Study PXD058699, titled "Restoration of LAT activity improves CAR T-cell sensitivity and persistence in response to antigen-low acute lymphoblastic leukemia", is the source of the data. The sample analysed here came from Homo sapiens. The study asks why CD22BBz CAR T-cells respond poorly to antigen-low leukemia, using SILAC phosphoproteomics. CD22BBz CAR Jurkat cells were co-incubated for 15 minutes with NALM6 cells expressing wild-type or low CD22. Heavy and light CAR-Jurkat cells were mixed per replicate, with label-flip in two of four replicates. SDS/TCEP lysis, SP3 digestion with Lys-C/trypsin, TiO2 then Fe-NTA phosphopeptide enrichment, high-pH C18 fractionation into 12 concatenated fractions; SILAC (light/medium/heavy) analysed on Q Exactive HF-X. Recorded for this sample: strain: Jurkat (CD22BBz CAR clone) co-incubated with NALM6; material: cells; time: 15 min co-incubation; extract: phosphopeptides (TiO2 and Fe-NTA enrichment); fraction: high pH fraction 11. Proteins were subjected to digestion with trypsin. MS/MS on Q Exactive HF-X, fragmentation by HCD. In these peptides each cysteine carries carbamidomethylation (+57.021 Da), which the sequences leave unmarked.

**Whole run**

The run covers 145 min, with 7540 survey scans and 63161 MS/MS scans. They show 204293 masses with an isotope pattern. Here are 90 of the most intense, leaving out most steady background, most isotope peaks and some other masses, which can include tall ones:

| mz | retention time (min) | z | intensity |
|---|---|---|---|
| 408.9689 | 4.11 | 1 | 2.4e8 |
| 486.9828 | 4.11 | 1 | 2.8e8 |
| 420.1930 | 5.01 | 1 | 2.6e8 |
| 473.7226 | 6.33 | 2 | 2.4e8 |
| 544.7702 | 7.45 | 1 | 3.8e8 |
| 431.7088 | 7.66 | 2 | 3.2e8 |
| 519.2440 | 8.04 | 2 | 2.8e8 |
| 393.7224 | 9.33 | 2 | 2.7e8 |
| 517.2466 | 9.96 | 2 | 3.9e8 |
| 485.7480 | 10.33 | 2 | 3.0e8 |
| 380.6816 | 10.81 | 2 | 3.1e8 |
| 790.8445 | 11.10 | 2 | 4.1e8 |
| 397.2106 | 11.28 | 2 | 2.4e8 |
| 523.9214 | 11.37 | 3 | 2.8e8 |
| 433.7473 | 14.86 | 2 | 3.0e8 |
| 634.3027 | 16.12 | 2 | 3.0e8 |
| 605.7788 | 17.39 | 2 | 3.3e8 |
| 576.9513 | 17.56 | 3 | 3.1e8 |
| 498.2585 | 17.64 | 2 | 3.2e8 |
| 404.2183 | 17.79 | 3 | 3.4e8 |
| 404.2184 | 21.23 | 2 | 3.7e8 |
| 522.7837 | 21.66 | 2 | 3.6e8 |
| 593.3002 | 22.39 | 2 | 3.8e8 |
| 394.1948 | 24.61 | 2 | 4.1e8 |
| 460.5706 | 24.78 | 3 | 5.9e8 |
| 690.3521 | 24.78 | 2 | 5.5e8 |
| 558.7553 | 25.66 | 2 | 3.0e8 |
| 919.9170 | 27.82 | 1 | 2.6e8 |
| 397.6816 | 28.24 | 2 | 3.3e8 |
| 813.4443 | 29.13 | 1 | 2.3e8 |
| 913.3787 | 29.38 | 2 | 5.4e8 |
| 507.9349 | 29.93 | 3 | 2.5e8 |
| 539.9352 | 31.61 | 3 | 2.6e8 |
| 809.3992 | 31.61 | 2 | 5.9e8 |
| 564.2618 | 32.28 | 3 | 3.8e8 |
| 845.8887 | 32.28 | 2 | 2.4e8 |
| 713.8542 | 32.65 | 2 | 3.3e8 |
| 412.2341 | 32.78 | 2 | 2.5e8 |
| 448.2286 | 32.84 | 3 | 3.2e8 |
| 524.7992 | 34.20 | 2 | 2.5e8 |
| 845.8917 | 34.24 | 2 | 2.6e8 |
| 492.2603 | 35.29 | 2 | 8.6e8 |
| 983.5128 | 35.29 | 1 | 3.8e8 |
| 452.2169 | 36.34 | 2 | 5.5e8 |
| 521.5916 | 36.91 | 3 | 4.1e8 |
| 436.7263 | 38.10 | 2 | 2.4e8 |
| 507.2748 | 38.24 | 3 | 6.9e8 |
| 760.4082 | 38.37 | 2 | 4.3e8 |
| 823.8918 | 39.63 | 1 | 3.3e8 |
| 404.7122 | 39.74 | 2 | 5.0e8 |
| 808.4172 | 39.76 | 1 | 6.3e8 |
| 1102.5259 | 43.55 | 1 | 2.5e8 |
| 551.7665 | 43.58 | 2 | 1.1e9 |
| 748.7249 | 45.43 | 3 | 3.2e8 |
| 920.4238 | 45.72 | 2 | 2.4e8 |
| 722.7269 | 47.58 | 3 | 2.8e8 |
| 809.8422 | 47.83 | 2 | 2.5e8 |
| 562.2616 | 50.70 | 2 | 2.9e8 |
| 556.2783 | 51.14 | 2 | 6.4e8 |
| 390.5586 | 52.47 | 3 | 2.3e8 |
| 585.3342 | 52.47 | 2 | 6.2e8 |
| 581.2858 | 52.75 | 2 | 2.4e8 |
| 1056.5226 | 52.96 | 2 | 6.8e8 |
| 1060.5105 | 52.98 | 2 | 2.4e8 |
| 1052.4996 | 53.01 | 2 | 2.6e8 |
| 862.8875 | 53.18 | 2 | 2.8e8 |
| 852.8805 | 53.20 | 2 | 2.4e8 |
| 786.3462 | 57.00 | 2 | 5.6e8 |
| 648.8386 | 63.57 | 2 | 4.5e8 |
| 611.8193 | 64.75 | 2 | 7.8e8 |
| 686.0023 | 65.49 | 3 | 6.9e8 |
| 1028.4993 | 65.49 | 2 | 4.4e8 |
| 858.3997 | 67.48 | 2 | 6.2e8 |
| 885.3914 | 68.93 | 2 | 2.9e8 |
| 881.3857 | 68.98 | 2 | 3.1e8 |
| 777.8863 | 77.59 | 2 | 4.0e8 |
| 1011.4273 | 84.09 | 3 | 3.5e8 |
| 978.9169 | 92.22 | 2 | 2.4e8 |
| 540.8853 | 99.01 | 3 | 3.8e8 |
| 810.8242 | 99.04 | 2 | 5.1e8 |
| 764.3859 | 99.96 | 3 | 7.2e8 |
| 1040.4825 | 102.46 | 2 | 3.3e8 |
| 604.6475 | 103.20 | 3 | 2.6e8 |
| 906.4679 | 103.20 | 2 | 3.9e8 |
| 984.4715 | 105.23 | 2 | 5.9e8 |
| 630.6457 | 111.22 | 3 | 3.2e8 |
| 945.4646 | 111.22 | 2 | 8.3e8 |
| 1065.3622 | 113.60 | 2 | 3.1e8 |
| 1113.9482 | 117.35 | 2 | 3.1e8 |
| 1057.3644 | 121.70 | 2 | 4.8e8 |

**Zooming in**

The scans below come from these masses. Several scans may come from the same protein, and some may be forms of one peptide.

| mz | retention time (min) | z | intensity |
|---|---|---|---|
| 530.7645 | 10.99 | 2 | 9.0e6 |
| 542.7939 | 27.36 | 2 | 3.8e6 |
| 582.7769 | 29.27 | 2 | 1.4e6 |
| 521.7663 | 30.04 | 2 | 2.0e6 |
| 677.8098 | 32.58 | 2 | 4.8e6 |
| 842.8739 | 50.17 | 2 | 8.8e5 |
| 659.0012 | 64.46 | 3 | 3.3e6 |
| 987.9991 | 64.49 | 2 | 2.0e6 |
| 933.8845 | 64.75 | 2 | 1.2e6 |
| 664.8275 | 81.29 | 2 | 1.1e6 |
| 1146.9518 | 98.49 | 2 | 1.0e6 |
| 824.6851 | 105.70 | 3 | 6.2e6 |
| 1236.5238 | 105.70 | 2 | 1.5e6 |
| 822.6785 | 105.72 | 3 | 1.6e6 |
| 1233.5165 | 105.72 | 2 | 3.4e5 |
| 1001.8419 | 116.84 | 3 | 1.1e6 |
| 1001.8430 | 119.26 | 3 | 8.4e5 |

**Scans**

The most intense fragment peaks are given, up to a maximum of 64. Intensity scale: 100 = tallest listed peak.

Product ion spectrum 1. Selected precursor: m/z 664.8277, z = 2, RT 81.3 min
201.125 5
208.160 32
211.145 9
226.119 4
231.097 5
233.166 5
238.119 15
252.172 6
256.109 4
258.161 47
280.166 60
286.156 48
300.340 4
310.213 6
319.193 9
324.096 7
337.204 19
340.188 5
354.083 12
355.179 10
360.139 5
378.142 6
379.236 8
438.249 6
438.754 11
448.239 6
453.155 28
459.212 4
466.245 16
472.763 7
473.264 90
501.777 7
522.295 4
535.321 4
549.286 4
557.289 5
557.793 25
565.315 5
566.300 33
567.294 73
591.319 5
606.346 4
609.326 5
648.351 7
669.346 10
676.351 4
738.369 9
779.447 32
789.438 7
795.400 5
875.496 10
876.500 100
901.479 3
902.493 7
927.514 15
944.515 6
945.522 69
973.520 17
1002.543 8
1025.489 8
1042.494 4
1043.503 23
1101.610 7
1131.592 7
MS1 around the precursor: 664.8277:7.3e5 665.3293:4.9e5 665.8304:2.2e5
Top hit: VWS(+79.97)PLVTEEGK(+4.03) [0.99]
Interpreted peaks: VT internal 201.125, y2 208.160, PL internal 211.145, TE internal 231.097, a2 258.161, b2 286.156, PLV internal 310.213, y3-H2O 319.193, y3 337.204, WS(+79.97) internal 354.083, b3-H3PO4 355.179, TEE internal 360.139, S(+79.97)PL internal 378.142, y8(2+) 438.754, y4-H2O 448.239, b3 453.155, VTEE internal 459.212, y4 466.245, y9-H3PO4(2+) 473.264, y5-H2O 549.286, b5-H3PO4 565.315, y10-H3PO4(2+) 566.300, y5 567.294, y6-H2O 648.351, PLVTEE internal 669.346, y7 779.447, y8 876.500, y9-H3PO4 945.522, y9-H2O 1025.489, y9 1043.503, y10-H3PO4 1131.592

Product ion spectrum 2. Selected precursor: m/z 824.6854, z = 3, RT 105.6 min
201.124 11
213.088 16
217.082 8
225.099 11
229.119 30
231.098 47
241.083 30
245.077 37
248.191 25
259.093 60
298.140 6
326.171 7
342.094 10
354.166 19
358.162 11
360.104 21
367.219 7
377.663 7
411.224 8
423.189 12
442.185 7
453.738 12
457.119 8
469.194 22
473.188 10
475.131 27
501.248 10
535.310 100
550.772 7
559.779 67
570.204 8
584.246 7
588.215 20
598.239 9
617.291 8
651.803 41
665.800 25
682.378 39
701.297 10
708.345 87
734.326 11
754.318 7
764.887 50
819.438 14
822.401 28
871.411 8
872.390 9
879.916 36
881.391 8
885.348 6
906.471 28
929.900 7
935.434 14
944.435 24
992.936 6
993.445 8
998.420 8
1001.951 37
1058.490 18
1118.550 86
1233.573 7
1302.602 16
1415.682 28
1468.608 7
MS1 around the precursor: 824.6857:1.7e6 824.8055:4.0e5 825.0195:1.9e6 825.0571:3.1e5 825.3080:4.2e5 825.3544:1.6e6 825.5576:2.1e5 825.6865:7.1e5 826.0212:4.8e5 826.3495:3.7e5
Top hit: EELDEDDIIS(+79.97)DPDSHFPAWR(+6.02) [0.99]
Interpreted peaks: LD-CO internal 201.124, DP internal 213.088, DE-CO internal 217.082, SH internal 225.099, LD internal 229.119, a2 231.098, b2-H2O 241.083, DE internal 245.077, b2 259.093, DED-H2O internal 342.094, b3-H2O 354.166, ELD internal 358.162, DED internal 360.104, y2 367.219, y7(2+) 453.738, b4-H2O 469.194, LDED internal 473.188, DEDD internal 475.131, y4 535.310, y9-H2O(2+) 550.772, y9(2+) 559.779, PDSHF internal 584.246, b5-H2O 598.239, y10(2+) 617.291, y11-H3PO4(2+) 651.803, y5 682.378, y12-H3PO4(2+) 708.345, y13-H3PO4(2+) 764.887, y6 819.438, y14-H3PO4(2+) 822.401, y15-H3PO4(2+) 879.916, y7 906.471, y16-H3PO4(2+) 944.435, y17-H3PO4(2+) 1001.951, y18-H3PO4(2+) 1058.490, y9 1118.550, y10 1233.573, y11-H3PO4 1302.602, y12-H3PO4 1415.682, b13-H3PO4 1468.608

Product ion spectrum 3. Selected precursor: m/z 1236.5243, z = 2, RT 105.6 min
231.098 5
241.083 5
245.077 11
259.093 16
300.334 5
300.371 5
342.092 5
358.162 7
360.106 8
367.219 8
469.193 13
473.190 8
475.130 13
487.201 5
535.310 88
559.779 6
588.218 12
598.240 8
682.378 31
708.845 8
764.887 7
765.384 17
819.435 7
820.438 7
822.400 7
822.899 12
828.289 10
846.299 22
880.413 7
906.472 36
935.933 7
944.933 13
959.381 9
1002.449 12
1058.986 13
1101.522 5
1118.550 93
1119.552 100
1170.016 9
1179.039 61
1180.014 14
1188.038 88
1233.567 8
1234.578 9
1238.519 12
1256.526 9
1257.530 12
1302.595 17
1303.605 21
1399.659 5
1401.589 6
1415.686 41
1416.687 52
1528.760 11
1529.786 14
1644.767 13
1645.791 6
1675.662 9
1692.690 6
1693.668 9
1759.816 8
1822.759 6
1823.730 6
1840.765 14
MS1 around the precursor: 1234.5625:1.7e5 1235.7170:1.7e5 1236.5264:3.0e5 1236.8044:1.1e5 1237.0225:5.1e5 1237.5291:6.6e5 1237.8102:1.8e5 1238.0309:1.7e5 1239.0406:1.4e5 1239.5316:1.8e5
Same neutral mass as scan 2, in a different charge state and at about the same time. Recurring here: scan 2's b2, y2, y4, y5, y6, y7, y9 and y10.
Top hit: EELDEDDIIS(+79.97)DPDSHFPAWR(+6.02) [0.99]
Interpreted peaks: a2 231.098, b2-H2O 241.083, DE internal 245.077, b2 259.093, DED-H2O internal 342.092, ELD internal 358.162, DED internal 360.106, y2 367.219, b4-H2O 469.193, LDED internal 473.190, DEDD internal 475.130, b4 487.201, y4 535.310, b5-H2O 598.240, y5 682.378, y13-H3PO4(2+) 764.887, y6 819.435, y6+i 820.438, y14-H3PO4(2+) 822.400, y14-H3PO4(2+)+i 822.899, b7-H2O 828.289, b7 846.299, y7 906.472, b8 959.381, y9-NH3 1101.522, y9 1118.550, y9+i 1119.552, y10 1233.567, y10+i 1234.578, b11-H3PO4 1256.526, b11-H3PO4+i 1257.530, y11-H3PO4 1302.595, y11-H3PO4+i 1303.605, y12-H3PO4 1415.686, y12-H3PO4+i 1416.687, y13-H3PO4 1528.760, b15-H3PO4 1692.690

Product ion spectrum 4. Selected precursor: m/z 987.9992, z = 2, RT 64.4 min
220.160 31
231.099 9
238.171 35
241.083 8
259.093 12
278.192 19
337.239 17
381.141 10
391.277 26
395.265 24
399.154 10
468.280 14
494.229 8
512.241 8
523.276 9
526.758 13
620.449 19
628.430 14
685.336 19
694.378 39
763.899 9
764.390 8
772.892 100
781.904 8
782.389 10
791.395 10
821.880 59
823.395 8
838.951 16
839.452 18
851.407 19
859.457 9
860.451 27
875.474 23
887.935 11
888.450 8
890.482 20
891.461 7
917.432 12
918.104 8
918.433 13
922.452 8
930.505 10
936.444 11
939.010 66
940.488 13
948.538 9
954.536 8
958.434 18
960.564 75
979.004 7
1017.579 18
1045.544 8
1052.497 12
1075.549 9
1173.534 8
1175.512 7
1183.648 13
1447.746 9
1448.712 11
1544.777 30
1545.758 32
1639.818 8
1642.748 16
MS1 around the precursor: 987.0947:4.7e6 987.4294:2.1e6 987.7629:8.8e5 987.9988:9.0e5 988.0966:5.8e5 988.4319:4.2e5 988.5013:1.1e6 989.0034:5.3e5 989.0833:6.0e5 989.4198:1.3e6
Top hit: LSK(+4.03)PPFQTNPS(+79.97)PEMVSK(+4.03) [0.99]
Interpreted peaks: y2-H2O 220.160, y2 238.171, y3 337.239, y4 468.280, PPFQTN internal 685.336, y6 694.378, y14-H3PO4(2+) 772.892, y14(2+) 821.880, y15-H3PO4(2+) 838.951, y15-H3PO4(2+)+i 839.452, y8-H3PO4 860.451, y15(2+) 887.935, y16-H2O(2+) 922.452, precursor-H3PO4(2+) 939.010, y8 958.434, precursor-H2O(2+) 979.004, b9 1017.579, y10-H3PO4 1075.549, y10 1173.534, b11-H3PO4 1183.648, y13-H3PO4 1447.746, y14-H3PO4 1544.777, y14 1642.748

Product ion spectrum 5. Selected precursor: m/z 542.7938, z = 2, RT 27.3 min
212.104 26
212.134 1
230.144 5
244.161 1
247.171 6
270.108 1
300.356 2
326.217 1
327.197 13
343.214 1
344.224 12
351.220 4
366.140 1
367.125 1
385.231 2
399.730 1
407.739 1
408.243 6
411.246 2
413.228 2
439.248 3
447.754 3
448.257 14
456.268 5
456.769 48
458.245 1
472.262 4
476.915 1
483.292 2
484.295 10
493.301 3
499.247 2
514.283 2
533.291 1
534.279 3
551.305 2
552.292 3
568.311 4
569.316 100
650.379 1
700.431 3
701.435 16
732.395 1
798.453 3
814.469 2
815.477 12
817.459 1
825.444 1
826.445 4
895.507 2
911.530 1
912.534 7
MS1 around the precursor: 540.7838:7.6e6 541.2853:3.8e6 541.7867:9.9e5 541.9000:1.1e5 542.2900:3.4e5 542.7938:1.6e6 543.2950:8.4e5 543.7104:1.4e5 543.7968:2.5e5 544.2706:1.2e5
Top hit: GDPNK(+4.03)PSGFR(+6.02) [0.99]
Interpreted peaks: PN internal 212.104, NK(+4.03) internal 247.171, b3 270.108, PNK(+4.03) internal 344.224, y6(2+) 351.220, b4-H2O 366.140, b4-NH3 367.125, y3 385.231, y7-NH3(2+) 399.730, y7(2+) 408.243, y8-NH3(2+) 448.257, y8(2+) 456.769, y4 472.262, b5-NH3 499.247, y9(2+) 514.283, precursor-NH3(2+) 534.279, y5-H2O 551.305, y5-NH3 552.292, y5 569.316, y6 701.435, y7-NH3 798.453, y7 815.477, y8-NH3 895.507, y8 912.534

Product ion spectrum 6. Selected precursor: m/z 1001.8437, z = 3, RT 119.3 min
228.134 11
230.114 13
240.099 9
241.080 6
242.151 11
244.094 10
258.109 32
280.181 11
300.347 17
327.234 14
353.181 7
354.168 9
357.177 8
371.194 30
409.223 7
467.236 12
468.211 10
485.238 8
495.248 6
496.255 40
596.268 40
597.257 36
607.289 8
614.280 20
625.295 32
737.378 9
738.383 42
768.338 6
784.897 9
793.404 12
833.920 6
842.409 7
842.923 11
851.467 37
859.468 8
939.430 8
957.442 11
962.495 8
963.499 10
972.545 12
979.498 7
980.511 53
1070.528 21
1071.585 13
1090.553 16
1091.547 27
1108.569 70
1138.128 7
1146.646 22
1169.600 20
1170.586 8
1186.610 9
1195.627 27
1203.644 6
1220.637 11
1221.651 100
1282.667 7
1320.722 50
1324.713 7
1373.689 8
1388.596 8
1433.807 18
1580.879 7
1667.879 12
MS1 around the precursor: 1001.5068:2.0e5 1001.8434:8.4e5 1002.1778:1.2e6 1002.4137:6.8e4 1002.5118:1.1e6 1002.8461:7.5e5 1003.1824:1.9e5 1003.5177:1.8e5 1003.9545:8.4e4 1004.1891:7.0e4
Top hit: QELNEPPK(+4.03)QS(+79.97)TSFLVLQEILESEEK(+4.03) [0.50] or QELNEPPK(+4.03)QSTS(+79.97)FLVLQEILESEEK(+4.03) [0.35] or QELNEPPK(+4.03)QST(+79.97)SFLVLQEILESEEK(+4.03) [0.15]
The peaks do not settle the modification site.
Interpreted peaks for the leading candidate: LN internal 228.134, a2 230.114, b2-H2O 240.099, b2-NH3 241.080, LQ internal 242.151, NE internal 244.094, b2 258.109, y2 280.181, PPK(+4.03) internal 327.234, b3-H2O 353.181, b3-NH3 354.168, ELN internal 357.177, b3 371.194, y3 409.223, b4-NH3 468.211, b4 485.238, y4 496.255, b5-H2O 596.268, b5-NH3 597.257, y5-H2O 607.289, b5 614.280, y5 625.295, y6 738.383, b14(2+) 842.409, y7 851.467, y8-H2O 962.495, y8 980.511, y9-H2O 1090.553, y9-NH3 1091.547, y9 1108.569, y20-H2O(2+) 1186.610, y20(2+) 1195.627, y10-H2O 1203.644, y10 1221.651, y11 1320.722, y23-H3PO4(2+) 1324.713, y12 1433.807, y13 1580.879

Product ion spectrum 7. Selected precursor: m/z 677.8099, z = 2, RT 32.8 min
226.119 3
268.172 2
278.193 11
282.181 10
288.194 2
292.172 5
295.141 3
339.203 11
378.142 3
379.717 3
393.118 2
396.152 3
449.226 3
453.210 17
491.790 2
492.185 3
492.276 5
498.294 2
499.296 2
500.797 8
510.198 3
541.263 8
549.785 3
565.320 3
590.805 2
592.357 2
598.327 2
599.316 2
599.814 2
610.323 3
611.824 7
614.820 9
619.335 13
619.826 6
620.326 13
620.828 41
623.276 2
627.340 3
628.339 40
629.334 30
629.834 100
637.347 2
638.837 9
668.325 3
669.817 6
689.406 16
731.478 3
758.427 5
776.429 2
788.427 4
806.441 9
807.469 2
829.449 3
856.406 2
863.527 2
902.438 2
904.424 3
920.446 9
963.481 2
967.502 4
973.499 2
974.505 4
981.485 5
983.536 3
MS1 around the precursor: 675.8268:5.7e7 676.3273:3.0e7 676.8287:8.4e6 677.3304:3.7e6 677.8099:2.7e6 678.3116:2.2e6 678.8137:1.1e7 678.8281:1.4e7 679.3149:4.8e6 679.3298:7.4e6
Top hit: ASDPQS(+79.97)PPQVSR(+6.02) [0.90]
Interpreted peaks: y2 268.172, y7-H3PO4(2+) 379.717, y9-H3PO4(2+) 492.276, y9(2+) 541.263, y10-H3PO4(2+) 549.785, y5 592.357, y6 689.406, y7-H3PO4 758.427, y7 856.406, y9-H3PO4 983.536

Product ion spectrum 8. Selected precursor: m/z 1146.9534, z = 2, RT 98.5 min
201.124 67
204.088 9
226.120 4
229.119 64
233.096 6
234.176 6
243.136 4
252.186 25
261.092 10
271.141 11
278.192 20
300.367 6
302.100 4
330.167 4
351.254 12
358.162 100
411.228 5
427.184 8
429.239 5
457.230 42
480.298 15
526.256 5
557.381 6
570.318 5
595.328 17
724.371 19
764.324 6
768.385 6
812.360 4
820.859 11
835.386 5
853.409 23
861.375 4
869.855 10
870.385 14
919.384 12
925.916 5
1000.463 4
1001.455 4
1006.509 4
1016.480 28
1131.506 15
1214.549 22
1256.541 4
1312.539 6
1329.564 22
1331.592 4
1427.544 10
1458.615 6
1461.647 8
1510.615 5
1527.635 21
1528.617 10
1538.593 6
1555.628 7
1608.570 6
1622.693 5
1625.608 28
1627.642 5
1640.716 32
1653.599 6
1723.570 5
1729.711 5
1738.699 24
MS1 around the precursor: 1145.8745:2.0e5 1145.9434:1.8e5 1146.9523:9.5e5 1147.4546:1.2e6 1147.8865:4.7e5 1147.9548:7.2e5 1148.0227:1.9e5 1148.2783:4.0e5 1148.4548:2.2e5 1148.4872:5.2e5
Top hit: DIEVLS(+79.97)EDT(+79.97)DYEEDEVTK(+4.03) [0.99]
Interpreted peaks: a2 201.124, b2 229.119, y2-H2O 234.176, IE internal 243.136, y2 252.186, a3 330.167, y3 351.254, b3 358.162, a4 429.239, b4 457.230, y4 480.298, b5 570.318, y5 595.328, y6 724.371, b7-H3PO4 768.385, y7 853.409, y14-H3PO4(2+) 869.855, y15-H3PO4(2+) 919.384, y8 1016.480, y9 1131.506, y10-H3PO4 1214.549, y11-H3PO4 1329.564, y11 1427.544, y12-H3PO4 1458.615, y12-H2O 1538.593, y13-H3PO4 1625.608, y13 1723.570, y14-H3PO4 1738.699

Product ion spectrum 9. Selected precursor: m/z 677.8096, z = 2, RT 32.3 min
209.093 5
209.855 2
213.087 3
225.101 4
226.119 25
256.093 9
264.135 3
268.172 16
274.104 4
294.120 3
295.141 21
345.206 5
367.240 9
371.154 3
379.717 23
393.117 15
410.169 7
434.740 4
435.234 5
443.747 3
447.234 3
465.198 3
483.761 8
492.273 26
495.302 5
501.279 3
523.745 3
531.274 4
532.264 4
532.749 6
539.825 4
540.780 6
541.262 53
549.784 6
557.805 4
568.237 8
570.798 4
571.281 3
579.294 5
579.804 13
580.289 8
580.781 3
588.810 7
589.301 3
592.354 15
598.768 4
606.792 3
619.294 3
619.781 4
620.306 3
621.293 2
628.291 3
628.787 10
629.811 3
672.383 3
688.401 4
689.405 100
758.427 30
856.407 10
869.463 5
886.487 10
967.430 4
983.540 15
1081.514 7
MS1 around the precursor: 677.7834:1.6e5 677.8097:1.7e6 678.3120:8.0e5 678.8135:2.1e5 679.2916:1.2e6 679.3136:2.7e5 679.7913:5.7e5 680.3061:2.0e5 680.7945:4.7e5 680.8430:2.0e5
Same precursor as scan 7. Recurring here: scan 7's y2, y5, y6, y7 and y9(2+).
Top hit: ASDPQS(+79.97)PPQVSR(+6.02) [0.99]
Interpreted peaks: DP internal 213.087, PQ internal 226.119, b3-H2O 256.093, y2 268.172, b3 274.104, y6(2+) 345.206, y3 367.240, b4 371.154, y7-H3PO4(2+) 379.717, PQS(+79.97) internal 393.117, y8-H3PO4(2+) 443.747, y9-H3PO4(2+) 492.273, y4 495.302, y9-NH3(2+) 532.749, y9(2+) 541.262, y10-H3PO4(2+) 549.784, b6-H3PO4 568.237, y5 592.354, y10(2+) 598.768, y6-NH3 672.383, y6 689.405, y7-H3PO4 758.427, y7 856.407, y8-H3PO4 886.487, y8-NH3 967.430, y9-H3PO4 983.540, y9 1081.514

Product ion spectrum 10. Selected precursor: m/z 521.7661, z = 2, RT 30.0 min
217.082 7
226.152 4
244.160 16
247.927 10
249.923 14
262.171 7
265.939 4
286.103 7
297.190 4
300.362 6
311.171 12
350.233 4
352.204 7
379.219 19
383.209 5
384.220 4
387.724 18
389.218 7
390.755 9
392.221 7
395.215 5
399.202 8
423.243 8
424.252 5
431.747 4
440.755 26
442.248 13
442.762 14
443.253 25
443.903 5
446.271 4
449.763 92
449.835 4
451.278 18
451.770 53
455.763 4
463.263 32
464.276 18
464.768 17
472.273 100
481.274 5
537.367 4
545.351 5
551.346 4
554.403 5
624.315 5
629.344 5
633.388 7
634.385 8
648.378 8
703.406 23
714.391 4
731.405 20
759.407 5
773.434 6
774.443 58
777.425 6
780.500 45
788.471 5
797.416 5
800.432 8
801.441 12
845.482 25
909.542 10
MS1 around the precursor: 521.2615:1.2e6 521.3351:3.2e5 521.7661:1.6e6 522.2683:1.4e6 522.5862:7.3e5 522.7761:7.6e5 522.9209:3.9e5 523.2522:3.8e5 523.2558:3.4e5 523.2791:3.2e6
Top hit: VAAS(+79.97)IGNAQK(+4.03) [0.99]
Interpreted peaks: y2-NH3 262.171, b4-H3PO4 311.171, y3 350.233, y7-H3PO4(2+) 352.204, y8-H3PO4(2+) 387.724, y9-H3PO4(2+) 423.243, b5-H3PO4 424.252, y4 464.276, b6-H3PO4 481.274, y6 634.385, y7-H3PO4 703.406, y8-H3PO4 774.443, y9-H3PO4 845.482

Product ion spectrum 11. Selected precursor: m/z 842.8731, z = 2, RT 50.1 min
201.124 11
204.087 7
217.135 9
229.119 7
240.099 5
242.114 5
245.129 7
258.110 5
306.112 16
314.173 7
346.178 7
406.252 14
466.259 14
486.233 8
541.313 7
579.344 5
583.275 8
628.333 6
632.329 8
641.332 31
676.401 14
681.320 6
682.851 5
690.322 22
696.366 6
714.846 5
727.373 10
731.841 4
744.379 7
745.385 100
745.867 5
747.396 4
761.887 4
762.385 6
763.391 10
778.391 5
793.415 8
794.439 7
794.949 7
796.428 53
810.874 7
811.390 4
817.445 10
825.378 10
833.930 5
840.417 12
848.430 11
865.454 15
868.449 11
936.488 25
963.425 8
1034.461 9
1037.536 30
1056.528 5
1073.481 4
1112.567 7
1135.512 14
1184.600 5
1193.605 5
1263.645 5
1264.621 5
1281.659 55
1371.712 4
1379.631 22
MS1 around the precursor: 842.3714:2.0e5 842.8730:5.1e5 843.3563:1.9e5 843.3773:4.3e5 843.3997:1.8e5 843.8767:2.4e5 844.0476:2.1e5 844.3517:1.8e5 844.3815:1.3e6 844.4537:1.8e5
Top hit: SAM(+15.99)PFTAS(+79.97)PASSTTAR(+6.02) [0.99]
Interpreted peaks: PF-CO internal 217.135, b3-CH4SO 242.114, PF internal 245.129, b3 306.112, PFT internal 346.178, b5-CH4SO 486.233, y6 628.333, y13-H3PO4(2+) 641.332, y13-H2O(2+) 681.320, y13(2+) 690.322, y14-H3PO4(2+) 714.846, y8 796.428, precursor-CH4SO(2+) 810.874, y9-H3PO4 865.454, y10-H3PO4 936.488, y9 963.425, y10 1034.461, y11-H3PO4 1037.536, y11 1135.512, y12-H3PO4 1184.600, y13-H3PO4 1281.659, y13 1379.631

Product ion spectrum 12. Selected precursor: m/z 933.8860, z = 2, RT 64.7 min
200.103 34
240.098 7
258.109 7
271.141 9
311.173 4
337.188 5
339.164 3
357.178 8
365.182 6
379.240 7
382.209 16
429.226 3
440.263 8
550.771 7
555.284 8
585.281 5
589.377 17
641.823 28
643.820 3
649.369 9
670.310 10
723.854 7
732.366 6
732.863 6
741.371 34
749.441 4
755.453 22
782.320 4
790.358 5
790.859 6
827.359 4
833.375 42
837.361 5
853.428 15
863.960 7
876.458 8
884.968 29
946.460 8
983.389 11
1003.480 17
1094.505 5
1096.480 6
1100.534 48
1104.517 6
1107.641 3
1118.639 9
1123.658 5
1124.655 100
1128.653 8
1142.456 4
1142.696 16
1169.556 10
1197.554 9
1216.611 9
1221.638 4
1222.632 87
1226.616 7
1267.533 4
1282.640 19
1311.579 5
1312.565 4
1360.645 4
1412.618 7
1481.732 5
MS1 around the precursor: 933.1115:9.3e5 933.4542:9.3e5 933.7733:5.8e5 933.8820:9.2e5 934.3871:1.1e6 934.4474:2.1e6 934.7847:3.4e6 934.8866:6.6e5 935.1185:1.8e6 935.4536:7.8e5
Top hit: STS(+79.97)VTSQISNGSHMSYT [0.50] or S(+79.97)TSVTSQISNGSHMSYT [0.30]
The peaks do not settle the modification site.
Interpreted peaks for the leading candidate: b3-H3PO4 258.109, b4-H3PO4 357.178, y7 782.320, y15-H3PO4(2+) 790.859, y9 983.389, y10 1096.480, b11 1142.456, y12 1311.579, y13 1412.618

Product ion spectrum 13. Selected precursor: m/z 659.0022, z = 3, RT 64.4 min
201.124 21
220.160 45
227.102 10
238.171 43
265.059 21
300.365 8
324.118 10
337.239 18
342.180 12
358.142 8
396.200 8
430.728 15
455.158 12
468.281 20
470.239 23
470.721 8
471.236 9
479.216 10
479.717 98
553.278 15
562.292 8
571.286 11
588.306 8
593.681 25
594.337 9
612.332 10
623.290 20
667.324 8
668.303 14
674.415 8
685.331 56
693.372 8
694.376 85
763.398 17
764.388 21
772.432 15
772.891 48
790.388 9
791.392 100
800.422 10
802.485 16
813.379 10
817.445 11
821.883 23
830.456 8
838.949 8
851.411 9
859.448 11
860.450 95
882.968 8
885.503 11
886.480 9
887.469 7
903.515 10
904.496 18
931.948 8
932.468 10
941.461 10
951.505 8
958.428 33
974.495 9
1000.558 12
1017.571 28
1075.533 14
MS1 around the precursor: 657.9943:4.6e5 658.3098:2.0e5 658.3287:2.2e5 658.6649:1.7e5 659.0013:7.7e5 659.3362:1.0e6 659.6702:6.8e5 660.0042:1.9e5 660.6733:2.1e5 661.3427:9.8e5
The same neutral mass as scan 4, at another charge and at about the same time. Recurring here: scan 4's b9, y2, y3, y4, y6, y8 and y14(2+).
Top hit: LSK(+4.03)PPFQTNPS(+79.97)PEMVSK(+4.03) [0.99]
Interpreted peaks: b2 201.124, y2-H2O 220.160, PE internal 227.102, y2 238.171, PS(+79.97) internal 265.059, y3 337.239, PPF internal 342.180, PEM internal 358.142, y8-H3PO4(2+) 430.728, y4 468.281, PPFQ internal 470.239, y8(2+) 479.717, PPFQT internal 571.286, b6 674.415, PPFQTN internal 685.331, y6 694.376, y7-H3PO4 763.398, y14-H3PO4(2+) 772.891, b7 802.485, y14(2+) 821.883, y15-H3PO4(2+) 838.949, y8-H3PO4 860.450, y8 958.428, y9-H3PO4 974.495, b9 1017.571, y10-H3PO4 1075.533

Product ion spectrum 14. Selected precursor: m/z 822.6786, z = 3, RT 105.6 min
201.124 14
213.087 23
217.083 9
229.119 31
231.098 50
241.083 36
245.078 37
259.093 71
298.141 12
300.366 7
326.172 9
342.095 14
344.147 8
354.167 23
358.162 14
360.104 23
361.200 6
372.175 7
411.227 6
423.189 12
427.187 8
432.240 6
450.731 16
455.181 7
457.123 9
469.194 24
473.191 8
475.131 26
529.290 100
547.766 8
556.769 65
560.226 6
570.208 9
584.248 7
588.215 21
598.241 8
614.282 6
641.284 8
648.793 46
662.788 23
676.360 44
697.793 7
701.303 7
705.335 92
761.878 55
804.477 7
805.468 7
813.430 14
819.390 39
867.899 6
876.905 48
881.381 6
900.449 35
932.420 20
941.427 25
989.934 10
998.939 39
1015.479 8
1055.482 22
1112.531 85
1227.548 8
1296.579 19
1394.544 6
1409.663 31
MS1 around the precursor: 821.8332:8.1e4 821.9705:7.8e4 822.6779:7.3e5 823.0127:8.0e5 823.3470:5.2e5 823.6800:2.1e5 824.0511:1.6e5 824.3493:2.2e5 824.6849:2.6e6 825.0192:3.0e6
Relative to scan 3, this peptide measures about 6.02 Da lighter. Shared peaks include that scan's b2. Moved by the same mass: scan 3's y2 to 361.200, y4 to 529.290, y5 to 676.360, y7 to 900.449, y9 to 1112.531.
Top hit: EELDEDDIIS(+79.97)DPDSHFPAWR [0.99]
Interpreted peaks: LD-CO internal 201.124, DP internal 213.087, DE-CO internal 217.083, LD internal 229.119, a2 231.098, b2-H2O 241.083, DE internal 245.078, b2 259.093, DED-H2O internal 342.095, DDI internal 344.147, b3-H2O 354.167, ELD internal 358.162, DED internal 360.104, y2 361.200, b3 372.175, y3 432.240, y7(2+) 450.731, b4-H2O 469.194, LDED internal 473.191, DEDD internal 475.131, y4 529.290, y9-H2O(2+) 547.766, y9(2+) 556.769, PDSHF internal 584.248, b5-H2O 598.241, y10(2+) 614.282, y11-H3PO4(2+) 648.793, y5 676.360, y12-H3PO4(2+) 705.335, y13-H3PO4(2+) 761.878, y14-H3PO4(2+) 819.390, y15-H3PO4(2+) 876.905, y7 900.449, y16-H3PO4(2+) 941.427, y17-H3PO4(2+) 998.939, y8 1015.479, y18-H3PO4(2+) 1055.482, y9 1112.531, y10 1227.548, y11-H3PO4 1296.579, y11 1394.544, y12-H3PO4 1409.663

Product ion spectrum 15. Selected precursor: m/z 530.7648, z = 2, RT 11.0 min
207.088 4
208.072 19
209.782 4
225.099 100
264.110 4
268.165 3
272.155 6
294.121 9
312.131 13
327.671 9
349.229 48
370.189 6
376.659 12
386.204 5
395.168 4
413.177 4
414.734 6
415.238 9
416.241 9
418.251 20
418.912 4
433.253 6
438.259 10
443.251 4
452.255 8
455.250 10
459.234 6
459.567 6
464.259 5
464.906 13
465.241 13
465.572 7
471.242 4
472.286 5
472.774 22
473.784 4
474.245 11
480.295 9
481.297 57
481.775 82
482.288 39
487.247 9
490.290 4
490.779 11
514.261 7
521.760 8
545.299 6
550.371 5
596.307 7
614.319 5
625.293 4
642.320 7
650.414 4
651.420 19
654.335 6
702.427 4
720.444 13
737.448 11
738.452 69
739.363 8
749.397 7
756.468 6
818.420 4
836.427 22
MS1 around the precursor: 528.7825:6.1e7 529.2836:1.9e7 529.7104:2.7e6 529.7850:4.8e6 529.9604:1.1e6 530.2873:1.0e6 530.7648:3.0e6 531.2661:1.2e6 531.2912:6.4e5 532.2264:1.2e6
Top hit: SHSTK(+4.03)S(+79.97)PAR(+6.02) [0.99]
Interpreted peaks: b2-H2O 207.088, b2 225.099, b3-H2O 294.121, b3 312.131, y3 349.229, b4-H2O 395.168, b4 413.177, y4-H3PO4 418.251, y8-H3PO4(2+) 438.259, precursor-H3PO4(2+) 481.775, y8(2+) 487.247, precursor-H2O(2+) 521.760, b5 545.299, y5-H3PO4 550.371, b6-H3PO4 614.319, y6-H3PO4 651.420, y7-H3PO4 738.452, y6 749.397, y7-H2O 818.420, y7 836.427

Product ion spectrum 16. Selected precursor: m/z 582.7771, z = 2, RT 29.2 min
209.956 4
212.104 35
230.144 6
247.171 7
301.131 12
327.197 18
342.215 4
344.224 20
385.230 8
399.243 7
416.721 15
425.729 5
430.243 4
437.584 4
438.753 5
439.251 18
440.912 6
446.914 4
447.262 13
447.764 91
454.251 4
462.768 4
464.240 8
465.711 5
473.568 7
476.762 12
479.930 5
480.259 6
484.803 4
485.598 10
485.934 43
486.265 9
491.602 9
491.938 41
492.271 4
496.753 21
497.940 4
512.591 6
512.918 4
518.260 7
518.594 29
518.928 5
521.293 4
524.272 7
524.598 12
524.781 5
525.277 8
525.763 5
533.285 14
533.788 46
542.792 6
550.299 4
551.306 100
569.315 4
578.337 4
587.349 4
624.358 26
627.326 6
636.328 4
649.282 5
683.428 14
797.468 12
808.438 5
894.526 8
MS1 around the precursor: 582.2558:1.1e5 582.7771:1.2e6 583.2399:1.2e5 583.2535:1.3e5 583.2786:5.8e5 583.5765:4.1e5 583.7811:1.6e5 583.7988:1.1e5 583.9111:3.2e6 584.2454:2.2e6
Compared with scan 5, this peptide measures about 79.97 Da heavier. Recurring here: scan 5's y3. Shifted by that mass, divided by the ion's charge: scan 5's y5 to 649.282, y8(2+) to 496.753.
Top hit: GDPNK(+4.03)PS(+79.97)GFR(+6.02) [0.99]
Interpreted peaks: y6-H3PO4(2+) 342.215, PNK(+4.03) internal 344.224, y3 385.230, y7-H3PO4(2+) 399.243, y8-H3PO4(2+) 447.764, y4-H3PO4 454.251, y8(2+) 496.753, precursor-H3PO4(2+) 533.788, y5-H3PO4 551.306, y5 649.282, y6-H3PO4 683.428, y7-H3PO4 797.468, y8-H3PO4 894.526

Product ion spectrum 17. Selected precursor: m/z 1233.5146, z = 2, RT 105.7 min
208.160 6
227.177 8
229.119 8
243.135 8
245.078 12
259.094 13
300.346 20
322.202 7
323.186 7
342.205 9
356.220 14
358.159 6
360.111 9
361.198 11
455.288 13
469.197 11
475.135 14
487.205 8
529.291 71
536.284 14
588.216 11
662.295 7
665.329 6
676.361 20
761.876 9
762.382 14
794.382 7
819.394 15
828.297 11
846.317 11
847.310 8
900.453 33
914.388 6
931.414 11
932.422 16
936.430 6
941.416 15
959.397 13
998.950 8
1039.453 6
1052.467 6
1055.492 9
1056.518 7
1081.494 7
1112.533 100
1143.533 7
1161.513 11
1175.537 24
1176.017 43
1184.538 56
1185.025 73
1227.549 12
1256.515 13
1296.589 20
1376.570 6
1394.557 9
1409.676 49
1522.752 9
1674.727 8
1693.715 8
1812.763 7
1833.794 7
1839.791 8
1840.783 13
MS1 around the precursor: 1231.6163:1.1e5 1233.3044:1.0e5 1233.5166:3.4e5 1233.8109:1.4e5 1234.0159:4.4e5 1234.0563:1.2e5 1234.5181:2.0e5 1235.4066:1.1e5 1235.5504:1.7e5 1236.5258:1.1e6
The same neutral mass as scan 14, in a different charge state and at about the same time. Recurring here: that scan's b2, y2, y4, y5, y7, y9, y10 and y11.
Top hit: EELDEDDIIS(+79.97)DPDSHFPAWR [0.99]
Interpreted peaks: II internal 227.177, LD internal 229.119, EL internal 243.135, DE internal 245.078, b2 259.094, DII internal 342.205, y2 361.198, b4-H2O 469.197, DEDD internal 475.135, b4 487.205, y4 529.291, y5 676.361, y13-H3PO4(2+) 761.876, y13-H3PO4(2+)+i 762.382, y14-H3PO4(2+) 819.394, b7-H2O 828.297, y7 900.453, b8 959.397, y17-H3PO4(2+) 998.950, y18-H3PO4(2+) 1055.492, y9 1112.533, precursor-H3PO4(2+) 1184.538, y10 1227.549, b11-H3PO4 1256.515, y11-H3PO4 1296.589, y11 1394.557, y12-H3PO4 1409.676, y13-H3PO4 1522.752

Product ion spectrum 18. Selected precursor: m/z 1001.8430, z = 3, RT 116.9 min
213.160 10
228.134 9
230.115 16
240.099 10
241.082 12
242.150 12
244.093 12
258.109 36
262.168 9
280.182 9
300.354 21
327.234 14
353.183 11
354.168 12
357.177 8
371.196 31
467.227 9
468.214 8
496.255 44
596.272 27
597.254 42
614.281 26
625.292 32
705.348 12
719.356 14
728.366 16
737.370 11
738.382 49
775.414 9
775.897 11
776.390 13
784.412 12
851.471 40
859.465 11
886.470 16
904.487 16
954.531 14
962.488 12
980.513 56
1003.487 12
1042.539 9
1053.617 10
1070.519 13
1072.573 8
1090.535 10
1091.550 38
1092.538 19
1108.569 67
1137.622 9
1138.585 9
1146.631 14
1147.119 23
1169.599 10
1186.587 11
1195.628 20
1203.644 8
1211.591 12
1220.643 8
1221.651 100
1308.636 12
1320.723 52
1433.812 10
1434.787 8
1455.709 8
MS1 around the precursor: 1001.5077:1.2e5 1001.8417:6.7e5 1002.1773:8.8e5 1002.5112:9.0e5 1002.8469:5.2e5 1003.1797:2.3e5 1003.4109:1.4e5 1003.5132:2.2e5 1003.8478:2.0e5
Top hit: QELNEPPK(+4.03)QSTS(+79.97)FLVLQEILESEEK(+4.03) [0.50] or QELNEPPK(+4.03)QS(+79.97)TSFLVLQEILESEEK(+4.03) [0.25] or QELNEPPK(+4.03)QST(+79.97)SFLVLQEILESEEK(+4.03) [0.20]
The peaks do not settle the modification site.
Interpreted peaks for the leading candidate: LV internal 213.160, LN internal 228.134, a2 230.115, b2-H2O 240.099, b2-NH3 241.082, LQ internal 242.150, NE internal 244.093, b2 258.109, y2-H2O 262.168, y2 280.182, PPK(+4.03) internal 327.234, b3-H2O 353.183, b3-NH3 354.168, ELN internal 357.177, b3 371.196, b4-H2O 467.227, b4-NH3 468.214, y4 496.255, b5-H2O 596.272, b5-NH3 597.254, b5 614.281, y5 625.292, y6 738.382, y7 851.471, y8-H2O 962.488, y8 980.513, y9-NH3 1091.550, y9 1108.569, b10-NH3 1138.585, y20-H3PO4(2+) 1146.631, y20(2+) 1195.628, y10-H2O 1203.644, y10 1221.651, y22-NH3(2+) 1308.636, y11 1320.723, y12 1433.812

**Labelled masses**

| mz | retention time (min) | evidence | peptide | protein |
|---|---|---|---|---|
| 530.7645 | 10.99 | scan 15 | SHSTK(+4.03)S(+79.97)PAR(+6.02) | ARID4B |
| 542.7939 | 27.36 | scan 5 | GDPNK(+4.03)PSGFR(+6.02) | PDLIM1 |
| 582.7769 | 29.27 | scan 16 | GDPNK(+4.03)PS(+79.97)GFR(+6.02) | PDLIM1 |
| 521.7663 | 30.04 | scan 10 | VAAS(+79.97)IGNAQK(+4.03) | PDLIM1 |
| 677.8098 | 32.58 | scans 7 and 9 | ASDPQS(+79.97)PPQVSR(+6.02) | TAOK1 |
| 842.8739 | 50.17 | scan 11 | SAM(+15.99)PFTAS(+79.97)PASSTTAR(+6.02) | PDLIM1 |
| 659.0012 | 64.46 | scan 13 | LSK(+4.03)PPFQTNPS(+79.97)PEMVSK(+4.03) | ARID4B |
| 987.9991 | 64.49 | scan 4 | LSK(+4.03)PPFQTNPS(+79.97)PEMVSK(+4.03) | ARID4B |
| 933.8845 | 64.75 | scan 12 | STS(+79.97)VTSQISNGSHMSYT (site uncertain) | TAOK1 |
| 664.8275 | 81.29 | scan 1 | VWS(+79.97)PLVTEEGK(+4.03) | PDLIM1 |
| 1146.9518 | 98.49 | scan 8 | DIEVLS(+79.97)EDT(+79.97)DYEEDEVTK(+4.03) | ARID4B |
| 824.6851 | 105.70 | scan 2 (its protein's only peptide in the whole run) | EELDEDDIIS(+79.97)DPDSHFPAWR(+6.02) | RPAP2 (rests on one peptide) |
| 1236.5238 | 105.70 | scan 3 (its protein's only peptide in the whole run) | EELDEDDIIS(+79.97)DPDSHFPAWR(+6.02) | RPAP2 (rests on one peptide) |
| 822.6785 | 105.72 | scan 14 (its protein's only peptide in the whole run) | EELDEDDIIS(+79.97)DPDSHFPAWR | RPAP2 (rests on one peptide) |
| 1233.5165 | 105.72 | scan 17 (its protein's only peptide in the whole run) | EELDEDDIIS(+79.97)DPDSHFPAWR | RPAP2 (rests on one peptide) |
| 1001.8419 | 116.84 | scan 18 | QELNEPPK(+4.03)QSTS(+79.97)FLVLQEILESEEK(+4.03) (site uncertain) | PDLIM1 |
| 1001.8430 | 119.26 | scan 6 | QELNEPPK(+4.03)QS(+79.97)TSFLVLQEILESEEK(+4.03) (site uncertain) | PDLIM1 |

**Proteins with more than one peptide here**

- Scans 1, 5, 6, 10, 11, 16 and 18: 5 peptides of PDZ and LIM domain protein 1 (PDLIM1, O00151). These scans cover residues 88-98, 123-138, 204-238 and 247-256 of its 329 residues.
- Scans 4, 8, 13 and 15: 3 peptides of AT-rich interactive domain-containing protein 4B (ARID4B, Q4LE39). These scans cover residues 665-681, 785-802 and 1179-1187 of its 1312 residues.
- Scans 7, 9 and 12: 2 peptides of Serine/threonine-protein kinase TAO1 (TAOK1, Q7L7X3). These scans cover residues 416-427 and 985-1001 of its 1001 residues.